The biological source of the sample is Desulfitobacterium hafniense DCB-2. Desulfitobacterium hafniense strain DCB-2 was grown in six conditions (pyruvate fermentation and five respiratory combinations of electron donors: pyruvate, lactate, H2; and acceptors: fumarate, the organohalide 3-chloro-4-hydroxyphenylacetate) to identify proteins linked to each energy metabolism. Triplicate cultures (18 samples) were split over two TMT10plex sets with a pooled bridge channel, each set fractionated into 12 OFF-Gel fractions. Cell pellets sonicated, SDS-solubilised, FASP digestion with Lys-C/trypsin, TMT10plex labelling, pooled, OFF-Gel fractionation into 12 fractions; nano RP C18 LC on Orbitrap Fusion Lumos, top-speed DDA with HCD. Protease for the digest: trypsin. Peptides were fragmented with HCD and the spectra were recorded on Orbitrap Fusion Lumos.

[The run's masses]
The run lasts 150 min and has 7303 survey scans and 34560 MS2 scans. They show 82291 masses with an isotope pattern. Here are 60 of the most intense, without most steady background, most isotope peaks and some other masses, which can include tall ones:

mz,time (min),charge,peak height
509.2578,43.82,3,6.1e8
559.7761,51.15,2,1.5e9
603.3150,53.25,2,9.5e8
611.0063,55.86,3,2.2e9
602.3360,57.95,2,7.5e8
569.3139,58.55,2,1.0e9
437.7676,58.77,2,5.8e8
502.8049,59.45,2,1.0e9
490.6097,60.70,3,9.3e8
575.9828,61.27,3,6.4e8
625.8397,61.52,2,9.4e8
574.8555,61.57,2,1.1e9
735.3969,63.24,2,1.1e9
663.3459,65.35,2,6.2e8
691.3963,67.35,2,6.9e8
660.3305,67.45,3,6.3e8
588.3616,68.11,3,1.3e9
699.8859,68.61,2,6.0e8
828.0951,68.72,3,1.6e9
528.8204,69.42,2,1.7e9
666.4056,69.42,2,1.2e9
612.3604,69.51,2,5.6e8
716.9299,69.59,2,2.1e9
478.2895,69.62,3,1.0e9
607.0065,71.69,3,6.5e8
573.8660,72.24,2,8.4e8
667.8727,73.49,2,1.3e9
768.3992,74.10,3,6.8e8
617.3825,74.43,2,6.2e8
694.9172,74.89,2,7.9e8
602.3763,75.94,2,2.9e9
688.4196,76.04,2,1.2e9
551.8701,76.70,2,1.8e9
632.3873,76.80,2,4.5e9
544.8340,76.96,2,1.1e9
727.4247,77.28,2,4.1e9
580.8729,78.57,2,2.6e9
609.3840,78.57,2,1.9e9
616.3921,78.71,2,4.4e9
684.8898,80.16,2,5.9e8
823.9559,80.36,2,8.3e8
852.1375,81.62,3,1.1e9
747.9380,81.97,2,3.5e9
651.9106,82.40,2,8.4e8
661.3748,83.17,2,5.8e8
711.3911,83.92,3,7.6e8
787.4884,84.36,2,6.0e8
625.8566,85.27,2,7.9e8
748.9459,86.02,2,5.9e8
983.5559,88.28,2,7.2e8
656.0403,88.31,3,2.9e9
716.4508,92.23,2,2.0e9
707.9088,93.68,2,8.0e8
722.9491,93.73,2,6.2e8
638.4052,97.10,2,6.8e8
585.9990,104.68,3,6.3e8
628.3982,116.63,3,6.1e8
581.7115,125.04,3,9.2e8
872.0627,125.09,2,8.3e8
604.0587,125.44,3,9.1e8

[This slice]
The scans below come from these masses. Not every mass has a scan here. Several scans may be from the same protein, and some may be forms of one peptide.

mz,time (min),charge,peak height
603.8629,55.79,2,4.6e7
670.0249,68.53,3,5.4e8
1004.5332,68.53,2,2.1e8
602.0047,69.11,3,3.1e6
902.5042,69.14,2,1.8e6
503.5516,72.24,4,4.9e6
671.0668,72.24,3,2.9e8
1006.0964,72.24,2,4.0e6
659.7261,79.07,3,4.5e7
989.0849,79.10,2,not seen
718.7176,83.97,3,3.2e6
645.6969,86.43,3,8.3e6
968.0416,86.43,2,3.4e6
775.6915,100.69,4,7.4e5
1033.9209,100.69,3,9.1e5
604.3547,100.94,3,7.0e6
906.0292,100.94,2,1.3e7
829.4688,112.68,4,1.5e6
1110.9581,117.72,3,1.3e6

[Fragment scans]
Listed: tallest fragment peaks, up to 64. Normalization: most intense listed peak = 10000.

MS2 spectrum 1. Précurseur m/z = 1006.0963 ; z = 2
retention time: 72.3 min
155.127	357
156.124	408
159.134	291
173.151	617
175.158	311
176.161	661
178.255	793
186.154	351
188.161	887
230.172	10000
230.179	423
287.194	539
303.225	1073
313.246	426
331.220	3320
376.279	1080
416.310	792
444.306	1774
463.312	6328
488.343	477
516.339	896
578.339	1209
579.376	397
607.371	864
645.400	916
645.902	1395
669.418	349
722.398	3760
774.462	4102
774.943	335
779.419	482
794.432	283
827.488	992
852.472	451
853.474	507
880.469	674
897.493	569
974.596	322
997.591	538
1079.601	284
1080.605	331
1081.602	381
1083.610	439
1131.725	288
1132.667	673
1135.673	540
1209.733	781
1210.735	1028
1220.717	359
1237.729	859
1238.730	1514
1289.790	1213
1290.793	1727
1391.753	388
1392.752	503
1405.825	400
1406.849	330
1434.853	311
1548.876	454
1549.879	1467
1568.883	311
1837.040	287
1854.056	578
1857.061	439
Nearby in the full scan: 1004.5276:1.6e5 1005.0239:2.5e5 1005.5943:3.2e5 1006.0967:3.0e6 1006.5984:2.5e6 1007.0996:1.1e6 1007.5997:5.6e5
Ions assigned: 376.279 (y(1)); 463.312 (y(2)); 578.339 (y(3)); 774.462 (y(5)); 1131.725 (y(6)); 1289.790 (y(8)); 645.400 (y(8)++); 331.220 (b(1)); 444.306 (b(2)); 607.371 (b(3)); 722.398 (b(4)); 779.419 (b(5)); 880.469 (b(6)); 1237.729 (b(7)); 1548.876 (b(10)); 774.943 (b(10)++); 1549.879 (y(10)-H2O); 303.225 (a(1)); 416.310 (a(2)); 579.376 (a(3)); 852.472 (a(6)); 1209.733 (a(7)); 997.591 (precursor-NH3++); 516.339 (internal-GTK(+229.16)); 669.418 (internal-K(+229.16)PVD); 230.172 (cleaved tag); 645.902 (y(8)++ isotope); 1210.735 (a(7) isotope); 1290.793 (y(8) isotope)
Best hit: (+229.16)-TLYDGTK(+229.16)PVDSK(+229.16) - secure
Source protein: Putative cell wall binding repeat 2-containing protein (Dhaf_4483, B8FWI6)

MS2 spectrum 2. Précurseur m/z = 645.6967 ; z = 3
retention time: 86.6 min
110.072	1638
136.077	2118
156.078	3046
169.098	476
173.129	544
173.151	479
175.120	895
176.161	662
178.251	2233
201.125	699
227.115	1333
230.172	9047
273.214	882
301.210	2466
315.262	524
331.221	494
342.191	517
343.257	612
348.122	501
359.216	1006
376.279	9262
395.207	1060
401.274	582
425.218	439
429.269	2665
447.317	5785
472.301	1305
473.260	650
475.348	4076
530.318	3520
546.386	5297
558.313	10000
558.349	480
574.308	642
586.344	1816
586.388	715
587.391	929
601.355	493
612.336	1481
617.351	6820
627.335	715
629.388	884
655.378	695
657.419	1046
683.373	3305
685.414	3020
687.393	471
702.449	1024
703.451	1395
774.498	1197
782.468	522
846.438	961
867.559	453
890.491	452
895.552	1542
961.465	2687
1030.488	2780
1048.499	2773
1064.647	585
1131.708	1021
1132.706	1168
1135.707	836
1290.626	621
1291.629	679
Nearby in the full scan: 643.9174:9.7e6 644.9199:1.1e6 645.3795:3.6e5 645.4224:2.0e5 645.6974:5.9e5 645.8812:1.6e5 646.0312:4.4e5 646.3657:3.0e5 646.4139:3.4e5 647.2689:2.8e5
Ions assigned: 376.279 (y(1)); 447.317 (y(2)); 546.386 (y(3)); 774.498 (y(5)); 612.336 (b(4)); 683.373 (b(5)); 846.438 (b(6)); 961.465 (b(7)); 1048.499 (b(8)); 1290.626 (b(10)); 1030.488 (b(8)-H2O); 655.378 (a(5)); 136.077 (Imm-Y); 230.172 (cleaved tag); 1291.629 (b(10) isotope)
Best hit: (+229.16)-PNGNAYDSIEVVAK(+229.16) - secure
Source protein: Putative cell wall binding repeat 2-containing protein (Dhaf_4483, B8FWI6)

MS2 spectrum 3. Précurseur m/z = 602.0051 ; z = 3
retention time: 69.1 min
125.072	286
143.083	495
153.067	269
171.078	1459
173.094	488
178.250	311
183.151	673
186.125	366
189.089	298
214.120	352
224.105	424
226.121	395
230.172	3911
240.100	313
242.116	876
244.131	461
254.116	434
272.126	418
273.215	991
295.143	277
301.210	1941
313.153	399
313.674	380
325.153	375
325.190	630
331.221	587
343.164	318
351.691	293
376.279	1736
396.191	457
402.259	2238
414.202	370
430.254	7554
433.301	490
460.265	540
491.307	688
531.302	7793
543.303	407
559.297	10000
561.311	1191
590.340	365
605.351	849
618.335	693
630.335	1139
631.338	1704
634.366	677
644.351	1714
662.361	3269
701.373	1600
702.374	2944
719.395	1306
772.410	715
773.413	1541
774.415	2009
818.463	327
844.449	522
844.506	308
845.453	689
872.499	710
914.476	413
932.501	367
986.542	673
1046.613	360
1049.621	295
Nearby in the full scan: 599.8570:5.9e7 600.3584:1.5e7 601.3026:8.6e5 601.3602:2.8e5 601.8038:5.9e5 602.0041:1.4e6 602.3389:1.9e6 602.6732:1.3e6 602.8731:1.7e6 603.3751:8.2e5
Ions assigned: 376.279 (y(1)); 491.307 (y(2)); 605.351 (y(3)); 719.395 (y(4)); 818.463 (y(5)); 932.501 (y(6)); 331.221 (b(1)); 460.265 (b(2)); 561.311 (b(3)); 662.361 (b(4)); 872.499 (b(6)); 986.542 (b(7)); 702.374 (y(4)-NH3); 351.691 (y(4)-NH3++); 543.303 (b(3)-H2O); 644.351 (b(4)-H2O); 634.366 (a(4)); 844.506 (a(6)); 325.190 (internal-PIN); 230.172 (cleaved tag)
Best hit: (+229.16)-TETTPINVNNDK(+229.16) - secure
Source protein: Putative cell wall binding repeat 2-containing protein (Dhaf_4483, B8FWI6)

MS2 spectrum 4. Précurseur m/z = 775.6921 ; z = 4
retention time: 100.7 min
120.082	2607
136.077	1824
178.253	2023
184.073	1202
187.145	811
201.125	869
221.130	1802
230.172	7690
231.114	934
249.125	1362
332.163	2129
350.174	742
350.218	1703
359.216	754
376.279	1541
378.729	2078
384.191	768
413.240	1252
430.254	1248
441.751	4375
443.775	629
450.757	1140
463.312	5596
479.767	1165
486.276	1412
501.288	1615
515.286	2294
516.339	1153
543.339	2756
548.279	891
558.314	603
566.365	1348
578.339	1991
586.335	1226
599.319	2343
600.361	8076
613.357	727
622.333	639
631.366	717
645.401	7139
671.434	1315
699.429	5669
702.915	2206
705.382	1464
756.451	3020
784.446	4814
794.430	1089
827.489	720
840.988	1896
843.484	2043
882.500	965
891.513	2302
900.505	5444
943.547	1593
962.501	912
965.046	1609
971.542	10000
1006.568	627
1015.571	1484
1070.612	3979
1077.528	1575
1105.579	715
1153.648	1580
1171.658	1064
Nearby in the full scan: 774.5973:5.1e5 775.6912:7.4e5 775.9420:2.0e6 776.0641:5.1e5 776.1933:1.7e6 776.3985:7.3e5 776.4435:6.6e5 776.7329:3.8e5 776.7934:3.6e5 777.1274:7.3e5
Against scan 1, this peptide measures about 1088.56 Da heavier. Shared peaks include that scan's y(1), y(2), y(3) and y(8)++.
Ions assigned: 376.279 (y(1)); 463.312 (y(2)); 578.339 (y(3)); 566.365 (y(6)++); 645.401 (y(8)++); 702.915 (y(9)++); 784.446 (y(10)++); 840.988 (y(11)++); 891.513 (y(12)++); 965.046 (y(13)++); 1015.571 (y(14)++); 359.216 (b(1)); 430.254 (b(2)); 543.339 (b(3)); 600.361 (b(4)); 699.429 (b(5)); 756.451 (b(6)); 843.484 (b(7)); 900.505 (b(8)); 971.542 (b(9)); 1070.612 (b(10)); 1171.658 (b(11)); 378.729 (y(5)-H2O++); 1006.568 (y(14)-H2O++); 882.500 (b(8)-H2O); 1153.648 (b(11)-H2O); 671.434 (a(5)); 943.547 (a(9)); 201.125 (internal-VT); 221.130 (internal-TF-CO); 231.114 (internal-TF-H2O); 249.125 (internal-TF); 332.163 (internal-TFT-H2O); 350.174 (internal-TFT); 516.339 (internal-GTK(+229.16)); 631.366 (internal-DGTK(+229.16)); 120.082 (Imm-F); 136.077 (Imm-Y); 230.172 (cleaved tag)
Best hit: (+229.16)-EALGVGSGAVTFTLYDGTK(+229.16)PVDSK(+229.16) - secure
Source protein: Putative cell wall binding repeat 2-containing protein (Dhaf_4483, B8FWI6)

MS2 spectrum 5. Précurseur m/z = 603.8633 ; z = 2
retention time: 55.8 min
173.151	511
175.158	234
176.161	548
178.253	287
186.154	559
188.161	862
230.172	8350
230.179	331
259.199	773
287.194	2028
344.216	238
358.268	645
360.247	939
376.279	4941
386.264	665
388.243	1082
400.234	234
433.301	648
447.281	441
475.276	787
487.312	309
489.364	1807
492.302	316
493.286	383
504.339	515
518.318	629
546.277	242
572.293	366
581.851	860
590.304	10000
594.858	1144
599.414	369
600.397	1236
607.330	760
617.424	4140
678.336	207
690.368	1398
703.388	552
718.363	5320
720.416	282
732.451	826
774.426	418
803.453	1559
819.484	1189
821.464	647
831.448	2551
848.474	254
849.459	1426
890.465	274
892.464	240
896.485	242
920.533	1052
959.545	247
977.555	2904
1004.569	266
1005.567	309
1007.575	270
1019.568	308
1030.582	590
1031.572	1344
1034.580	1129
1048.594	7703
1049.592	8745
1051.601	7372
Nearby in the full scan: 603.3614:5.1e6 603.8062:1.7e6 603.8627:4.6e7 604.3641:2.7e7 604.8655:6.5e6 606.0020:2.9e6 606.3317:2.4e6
Ions assigned: 376.279 (y(1)); 489.364 (y(2)); 617.424 (y(3)); 732.451 (y(4)); 819.484 (y(5)); 920.533 (y(6)); 287.194 (b(1)); 388.243 (b(2)); 475.276 (b(3)); 590.304 (b(4)); 718.363 (b(5)); 831.448 (b(6)); 358.268 (y(1)-H2O); 599.414 (y(3)-H2O); 600.397 (y(3)-NH3); 572.293 (b(4)-H2O); 259.199 (a(1)); 360.247 (a(2)); 447.281 (a(3)); 690.368 (a(5)); 803.453 (a(6)); 594.858 (precursor-H2O++); 230.172 (cleaved tag)
Best hit: (+229.16)-GTSDQIK(+229.16) - secure
Source protein: Putative cell wall binding repeat 2-containing protein (Dhaf_4483, B8FWI6)

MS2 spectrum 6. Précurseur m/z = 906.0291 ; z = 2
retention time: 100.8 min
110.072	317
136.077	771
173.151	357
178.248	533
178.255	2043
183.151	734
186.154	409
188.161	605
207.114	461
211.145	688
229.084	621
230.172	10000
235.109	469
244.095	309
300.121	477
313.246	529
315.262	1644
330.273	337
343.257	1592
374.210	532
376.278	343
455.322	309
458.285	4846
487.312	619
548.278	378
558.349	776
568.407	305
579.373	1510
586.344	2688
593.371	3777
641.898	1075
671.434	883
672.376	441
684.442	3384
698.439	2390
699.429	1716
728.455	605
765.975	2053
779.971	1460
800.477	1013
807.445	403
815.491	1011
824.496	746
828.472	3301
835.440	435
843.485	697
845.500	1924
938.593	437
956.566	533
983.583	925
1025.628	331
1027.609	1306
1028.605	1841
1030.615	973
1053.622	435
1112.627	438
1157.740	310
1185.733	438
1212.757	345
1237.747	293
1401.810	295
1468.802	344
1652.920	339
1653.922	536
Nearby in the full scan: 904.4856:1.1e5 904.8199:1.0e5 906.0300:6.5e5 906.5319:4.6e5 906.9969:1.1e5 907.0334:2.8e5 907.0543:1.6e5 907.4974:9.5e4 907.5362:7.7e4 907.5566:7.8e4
Ions assigned: 983.583 (y(6)); 1112.627 (y(7)); 1468.802 (y(10)); 343.257 (b(1)); 458.285 (b(2)); 586.344 (b(3)); 699.429 (b(4)); 828.472 (b(5)); 1185.733 (b(6)); 593.371 (b(6)++); 641.898 (b(7)++); 698.439 (b(8)++); 779.971 (b(9)++); 815.491 (b(10)++); 235.109 (y(2)-H2O); 315.262 (a(1)); 558.349 (a(3)); 671.434 (a(4)); 800.477 (a(5)); 1157.740 (a(6)); 183.151 (internal-PI-CO); 211.145 (internal-PI); 244.095 (internal-DQ); 374.210 (internal-PIY); 455.322 (internal-K(+229.16)P); 487.312 (internal-EK(+229.16)); 568.407 (internal-K(+229.16)PI); 728.455 (internal-QLEK(+229.16)); 136.077 (Imm-Y); 230.172 (cleaved tag)
Best hit: (+229.16)-IDQLEK(+229.16)PIYAY - secure
Source protein: Putative cell wall binding repeat 2-containing protein (Dhaf_4483, B8FWI6)

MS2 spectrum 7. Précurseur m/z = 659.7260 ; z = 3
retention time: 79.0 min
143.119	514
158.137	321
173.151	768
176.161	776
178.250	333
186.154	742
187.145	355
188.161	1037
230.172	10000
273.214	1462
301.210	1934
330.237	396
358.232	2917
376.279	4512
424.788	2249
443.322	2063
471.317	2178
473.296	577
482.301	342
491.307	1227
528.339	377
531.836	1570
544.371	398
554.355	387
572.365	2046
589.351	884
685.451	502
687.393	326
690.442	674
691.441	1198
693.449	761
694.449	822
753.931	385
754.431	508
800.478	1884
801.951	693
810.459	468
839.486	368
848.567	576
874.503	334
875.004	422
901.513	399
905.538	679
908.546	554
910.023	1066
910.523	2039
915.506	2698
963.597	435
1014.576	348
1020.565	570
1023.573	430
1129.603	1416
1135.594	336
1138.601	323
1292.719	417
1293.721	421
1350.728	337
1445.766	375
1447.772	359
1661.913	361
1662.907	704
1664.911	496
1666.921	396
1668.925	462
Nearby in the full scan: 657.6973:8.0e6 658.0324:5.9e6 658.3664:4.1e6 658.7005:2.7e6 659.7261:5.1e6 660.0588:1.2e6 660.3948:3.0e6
Ions assigned: 376.279 (y(1)); 491.307 (y(2)); 848.567 (y(3)); 424.788 (y(3)++); 963.597 (y(4)); 482.301 (y(4)++); 531.836 (y(5)++); 589.351 (y(6)++); 1292.719 (y(7)); 753.931 (y(9)++); 301.210 (b(1)); 358.232 (b(2)); 471.317 (b(3)); 572.365 (b(4)); 685.451 (b(5)); 800.478 (b(6)); 915.506 (b(7)); 1014.576 (b(8)); 1129.603 (b(9)); 473.296 (y(2)-H2O); 554.355 (b(4)-H2O); 273.214 (a(1)); 330.237 (a(2)); 443.322 (a(3)); 544.371 (a(4)); 687.393 (internal-DVDK(+229.16)); 230.172 (cleaved tag); 754.431 (y(9)++ isotope); 1293.721 (y(7) isotope)
Best hit: (+229.16)-AGITIDDVDK(+229.16)DK(+229.16) - secure
Source protein: Putative cell wall binding repeat 2-containing protein (Dhaf_4483, B8FWI6)

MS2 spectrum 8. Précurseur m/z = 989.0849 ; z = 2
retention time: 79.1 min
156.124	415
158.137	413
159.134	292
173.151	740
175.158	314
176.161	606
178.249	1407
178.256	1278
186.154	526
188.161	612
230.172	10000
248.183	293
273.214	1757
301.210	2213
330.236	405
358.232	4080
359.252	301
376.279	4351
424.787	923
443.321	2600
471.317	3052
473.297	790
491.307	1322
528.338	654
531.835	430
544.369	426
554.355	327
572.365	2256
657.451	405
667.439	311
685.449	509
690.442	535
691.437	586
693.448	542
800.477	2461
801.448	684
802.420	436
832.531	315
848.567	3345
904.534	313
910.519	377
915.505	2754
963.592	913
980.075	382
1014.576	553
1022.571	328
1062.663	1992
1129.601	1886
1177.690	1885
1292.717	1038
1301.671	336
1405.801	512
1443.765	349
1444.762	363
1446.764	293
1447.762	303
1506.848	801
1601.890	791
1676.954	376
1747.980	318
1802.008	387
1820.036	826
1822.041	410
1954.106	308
The same neutral mass as scan 7, at another charge and at about the same time. Shared peaks include that scan's b(7), b(8), b(9), y(1), y(2), y(3), y(4) and y(7).
Ions assigned: 376.279 (y(1)); 491.307 (y(2)); 848.567 (y(3)); 963.592 (y(4)); 1062.663 (y(5)); 1177.690 (y(6)); 1292.717 (y(7)); 1405.801 (y(8)); 1506.848 (y(9)); 1676.954 (y(11)); 301.210 (b(1)); 358.232 (b(2)); 471.317 (b(3)); 572.365 (b(4)); 685.449 (b(5)); 800.477 (b(6)); 915.505 (b(7)); 1014.576 (b(8)); 1129.601 (b(9)); 1601.890 (b(11)); 801.448 (b(11)++); 359.252 (y(1)-NH3); 473.297 (y(2)-H2O); 554.355 (b(4)-H2O); 667.439 (b(5)-H2O); 273.214 (a(1)); 330.236 (a(2)); 443.321 (a(3)); 544.369 (a(4)); 657.451 (a(5)); 980.075 (precursor-H2O++); 230.172 (cleaved tag)
Best hit: (+229.16)-AGITIDDVDK(+229.16)DK(+229.16) - secure
Source protein: Putative cell wall binding repeat 2-containing protein (Dhaf_4483, B8FWI6)

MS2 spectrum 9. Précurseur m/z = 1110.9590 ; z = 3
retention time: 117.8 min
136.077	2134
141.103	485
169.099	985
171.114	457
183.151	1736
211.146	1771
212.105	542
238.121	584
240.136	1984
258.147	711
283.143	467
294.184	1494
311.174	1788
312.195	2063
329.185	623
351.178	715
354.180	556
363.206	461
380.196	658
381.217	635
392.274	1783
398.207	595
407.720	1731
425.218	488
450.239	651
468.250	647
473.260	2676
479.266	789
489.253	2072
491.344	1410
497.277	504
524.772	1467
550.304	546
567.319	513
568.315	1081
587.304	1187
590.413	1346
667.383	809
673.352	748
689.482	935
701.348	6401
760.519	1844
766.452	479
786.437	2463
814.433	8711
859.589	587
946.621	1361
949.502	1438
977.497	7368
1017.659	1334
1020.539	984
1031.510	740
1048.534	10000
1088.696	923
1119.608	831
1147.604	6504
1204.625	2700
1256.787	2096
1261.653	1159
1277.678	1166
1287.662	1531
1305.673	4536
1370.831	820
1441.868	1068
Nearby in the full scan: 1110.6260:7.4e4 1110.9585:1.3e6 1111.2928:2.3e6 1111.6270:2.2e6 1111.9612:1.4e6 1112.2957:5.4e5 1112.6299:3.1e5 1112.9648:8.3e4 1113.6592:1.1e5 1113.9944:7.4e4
Ions assigned: -
Best hit: unknown

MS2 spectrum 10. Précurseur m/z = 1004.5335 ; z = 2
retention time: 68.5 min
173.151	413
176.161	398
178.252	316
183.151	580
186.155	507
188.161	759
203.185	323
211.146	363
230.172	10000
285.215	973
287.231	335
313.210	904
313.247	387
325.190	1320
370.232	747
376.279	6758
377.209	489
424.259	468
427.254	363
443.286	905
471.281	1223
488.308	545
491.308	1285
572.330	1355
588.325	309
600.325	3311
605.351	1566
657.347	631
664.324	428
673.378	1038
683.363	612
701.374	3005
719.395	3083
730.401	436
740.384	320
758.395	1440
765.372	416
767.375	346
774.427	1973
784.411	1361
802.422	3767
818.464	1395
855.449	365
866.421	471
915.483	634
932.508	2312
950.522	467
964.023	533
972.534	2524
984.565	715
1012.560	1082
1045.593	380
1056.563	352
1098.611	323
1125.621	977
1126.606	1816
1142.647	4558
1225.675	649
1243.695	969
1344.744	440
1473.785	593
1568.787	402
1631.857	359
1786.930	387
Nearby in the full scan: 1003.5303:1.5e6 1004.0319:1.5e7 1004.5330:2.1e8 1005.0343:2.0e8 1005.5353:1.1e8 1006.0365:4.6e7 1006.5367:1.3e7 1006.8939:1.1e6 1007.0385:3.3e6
Against scan 3, this peptide measures about 204.06 Da heavier. The peaks in common include scan 3's y(1), y(2), y(3), y(4), y(5) and y(6). Moved by the same mass: scan 3's b(2) to 664.324 (b(4) here), b(3) to 765.372 (b(5) here), b(4) to 866.421 (b(6) here).
Ions assigned: 376.279 (y(1)); 491.308 (y(2)); 605.351 (y(3)); 719.395 (y(4)); 818.464 (y(5)); 932.508 (y(6)); 1045.593 (y(7)); 1142.647 (y(8)); 1243.695 (y(9)); 1344.744 (y(10)); 1473.785 (y(11)); 1631.857 (y(13)); 377.209 (b(1)); 664.324 (b(4)); 765.372 (b(5)); 866.421 (b(6)); 588.325 (y(3)-NH3); 915.483 (y(6)-NH3); 1125.621 (y(8)-NH3); 1225.675 (y(9)-H2O); 370.232 (b(2)-CH4SO); 471.281 (b(3)-CH4SO); 600.325 (b(4)-CH4SO); 701.374 (b(5)-CH4SO); 802.422 (b(6)-CH4SO); 1012.560 (b(8)-CH4SO); 1126.606 (b(9)-CH4SO); 1568.787 (b(13)-CH4SO); 972.534 (precursor-CH4SO++); 325.190 (internal-PIN); 424.259 (internal-PINV); 230.172 (cleaved tag)
Best hit: (+229.16)-M(+15.99)GTETTPINVNNDK(+229.16) - secure
Source protein: Putative cell wall binding repeat 2-containing protein (Dhaf_4483, B8FWI6)

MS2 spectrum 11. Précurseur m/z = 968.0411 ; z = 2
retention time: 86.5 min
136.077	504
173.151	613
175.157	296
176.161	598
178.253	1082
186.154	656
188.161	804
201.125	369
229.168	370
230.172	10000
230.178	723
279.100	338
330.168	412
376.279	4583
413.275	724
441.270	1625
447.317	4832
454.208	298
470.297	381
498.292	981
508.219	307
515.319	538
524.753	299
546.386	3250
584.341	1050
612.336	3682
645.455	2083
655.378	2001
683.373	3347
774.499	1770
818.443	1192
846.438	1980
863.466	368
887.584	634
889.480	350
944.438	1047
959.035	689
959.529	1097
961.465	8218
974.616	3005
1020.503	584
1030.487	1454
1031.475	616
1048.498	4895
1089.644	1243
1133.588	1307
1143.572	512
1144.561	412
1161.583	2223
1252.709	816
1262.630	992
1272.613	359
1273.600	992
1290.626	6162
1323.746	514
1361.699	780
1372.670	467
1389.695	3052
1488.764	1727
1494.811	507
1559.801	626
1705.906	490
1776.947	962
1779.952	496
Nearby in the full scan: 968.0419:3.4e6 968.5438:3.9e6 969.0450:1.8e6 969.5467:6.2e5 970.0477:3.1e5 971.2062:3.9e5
Same neutral mass as scan 2, in a different charge state and at about the same time. Recurring here: scan 2's b(6), b(7), b(8), b(10), y(1), y(2), y(3) and y(5).
Ions assigned: 376.279 (y(1)); 447.317 (y(2)); 546.386 (y(3)); 645.455 (y(4)); 774.499 (y(5)); 887.584 (y(6)); 974.616 (y(7)); 1089.644 (y(8)); 1252.709 (y(9)); 1323.746 (y(10)); 1494.811 (y(12)); 441.270 (b(2)); 498.292 (b(3)); 612.336 (b(4)); 683.373 (b(5)); 846.438 (b(6)); 961.465 (b(7)); 1048.498 (b(8)); 1161.583 (b(9)); 1290.626 (b(10)); 1389.695 (b(11)); 1488.764 (b(12)); 1559.801 (b(13)); 944.438 (b(7)-NH3); 1030.487 (b(8)-H2O); 1031.475 (b(8)-NH3); 1143.572 (b(9)-H2O); 1144.561 (b(9)-NH3); 1272.613 (b(10)-H2O); 1273.600 (b(10)-NH3); 1372.670 (b(11)-NH3); 413.275 (a(2)); 470.297 (a(3)); 584.341 (a(4)); 655.378 (a(5)); 818.443 (a(6)); 1020.503 (a(8)); 1133.588 (a(9)); 1262.630 (a(10)); 1361.699 (a(11)); 959.035 (precursor-H2O++); 959.529 (precursor-NH3++); 201.125 (internal-SI); 279.100 (internal-YD); 330.168 (internal-SIE); 136.077 (Imm-Y); 230.172 (cleaved tag)
Best hit: (+229.16)-PNGNAYDSIEVVAK(+229.16) - secure
Source protein: Putative cell wall binding repeat 2-containing protein (Dhaf_4483, B8FWI6)

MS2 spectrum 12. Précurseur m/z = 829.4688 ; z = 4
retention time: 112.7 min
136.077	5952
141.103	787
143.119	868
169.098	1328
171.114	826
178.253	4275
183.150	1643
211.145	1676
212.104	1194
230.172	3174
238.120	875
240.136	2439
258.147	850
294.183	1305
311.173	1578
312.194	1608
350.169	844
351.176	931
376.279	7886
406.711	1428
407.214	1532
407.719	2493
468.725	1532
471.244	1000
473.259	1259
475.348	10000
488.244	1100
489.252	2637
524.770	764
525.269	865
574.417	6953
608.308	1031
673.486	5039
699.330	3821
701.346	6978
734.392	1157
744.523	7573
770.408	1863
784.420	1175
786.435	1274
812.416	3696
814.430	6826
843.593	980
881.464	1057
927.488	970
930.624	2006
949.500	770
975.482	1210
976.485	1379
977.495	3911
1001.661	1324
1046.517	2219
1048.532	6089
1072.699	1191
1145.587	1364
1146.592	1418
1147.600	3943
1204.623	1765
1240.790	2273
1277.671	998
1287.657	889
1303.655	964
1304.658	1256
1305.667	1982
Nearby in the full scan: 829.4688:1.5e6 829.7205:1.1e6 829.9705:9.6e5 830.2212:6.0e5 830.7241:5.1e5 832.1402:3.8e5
Ions assigned: 376.279 (y(1)); 475.348 (y(2)); 574.417 (y(3)); 673.486 (y(4)); 744.523 (y(5)); 843.593 (y(6)); 930.624 (y(7)); 1001.661 (y(8)); 1072.699 (y(9)); 1240.790 (y(11)); 473.259 (b(3)); 701.346 (b(5)); 814.430 (b(6)); 977.495 (b(7)); 1048.532 (b(8)); 1147.600 (b(9)); 1204.623 (b(10)); 1305.667 (b(11)); 1287.657 (b(11)-H2O); 786.435 (a(6)); 949.500 (a(7)); 1277.671 (a(11)); 141.103 (internal-PA-CO); 143.119 (internal-AV-CO); 169.098 (internal-PA); 171.114 (internal-AV); 183.150 (internal-PL-CO); 211.145 (internal-PL); 212.104 (internal-NP); 240.136 (internal-PAA); 258.147 (internal-VGT); 294.183 (internal-TPL-H2O); 311.173 (internal-PAAA); 312.194 (internal-TPL); 136.077 (Imm-Y); 230.172 (cleaved tag)
Best hit: (+229.16)-GADNNLYAVGTPLTSSVANPAAASVAVVVK(+229.16) - secure
Source protein: Putative cell wall binding repeat 2-containing protein (Dhaf_4483, B8FWI6)

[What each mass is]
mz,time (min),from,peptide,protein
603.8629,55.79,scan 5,(+229.16)-GTSDQIK(+229.16),Putative cell wall binding repeat 2-containing protein (B8FWI6)
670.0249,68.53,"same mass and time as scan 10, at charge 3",(+229.16)-M(+15.99)GTETTPINVNNDK(+229.16),Putative cell wall binding repeat 2-containing protein (B8FWI6)
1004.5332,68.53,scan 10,(+229.16)-M(+15.99)GTETTPINVNNDK(+229.16),Putative cell wall binding repeat 2-containing protein (B8FWI6)
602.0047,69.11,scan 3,(+229.16)-TETTPINVNNDK(+229.16),Putative cell wall binding repeat 2-containing protein (B8FWI6)
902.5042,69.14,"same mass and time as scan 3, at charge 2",(+229.16)-TETTPINVNNDK(+229.16),Putative cell wall binding repeat 2-containing protein (B8FWI6)
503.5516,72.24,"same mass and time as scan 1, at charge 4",(+229.16)-TLYDGTK(+229.16)PVDSK(+229.16),Putative cell wall binding repeat 2-containing protein (B8FWI6)
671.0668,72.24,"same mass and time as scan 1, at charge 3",(+229.16)-TLYDGTK(+229.16)PVDSK(+229.16),Putative cell wall binding repeat 2-containing protein (B8FWI6)
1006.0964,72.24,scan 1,(+229.16)-TLYDGTK(+229.16)PVDSK(+229.16),Putative cell wall binding repeat 2-containing protein (B8FWI6)
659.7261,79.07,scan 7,(+229.16)-AGITIDDVDK(+229.16)DK(+229.16),Putative cell wall binding repeat 2-containing protein (B8FWI6)
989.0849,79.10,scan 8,(+229.16)-AGITIDDVDK(+229.16)DK(+229.16),Putative cell wall binding repeat 2-containing protein (B8FWI6)
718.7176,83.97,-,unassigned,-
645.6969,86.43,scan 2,(+229.16)-PNGNAYDSIEVVAK(+229.16),Putative cell wall binding repeat 2-containing protein (B8FWI6)
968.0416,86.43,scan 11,(+229.16)-PNGNAYDSIEVVAK(+229.16),Putative cell wall binding repeat 2-containing protein (B8FWI6)
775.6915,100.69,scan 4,(+229.16)-EALGVGSGAVTFTLYDGTK(+229.16)PVDSK(+229.16),Putative cell wall binding repeat 2-containing protein (B8FWI6)
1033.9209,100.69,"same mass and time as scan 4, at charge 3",(+229.16)-EALGVGSGAVTFTLYDGTK(+229.16)PVDSK(+229.16),Putative cell wall binding repeat 2-containing protein (B8FWI6)
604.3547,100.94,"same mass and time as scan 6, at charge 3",(+229.16)-IDQLEK(+229.16)PIYAY,Putative cell wall binding repeat 2-containing protein (B8FWI6)
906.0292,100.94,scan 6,(+229.16)-IDQLEK(+229.16)PIYAY,Putative cell wall binding repeat 2-containing protein (B8FWI6)
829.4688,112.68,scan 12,(+229.16)-GADNNLYAVGTPLTSSVANPAAASVAVVVK(+229.16),Putative cell wall binding repeat 2-containing protein (B8FWI6)
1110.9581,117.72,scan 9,unassigned,-

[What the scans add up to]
- Scans 1, 2, 3, 4, 5, 6, 7, 8, 10, 11 and 12: 9 peptides of Putative cell wall binding repeat 2-containing protein (Dhaf_4483, B8FWI6). These scans cover residues 824-837, 849-872, 889-899, 957-970, 990-1019, 1023-1034 and 1039-1045 of its 1135 residues.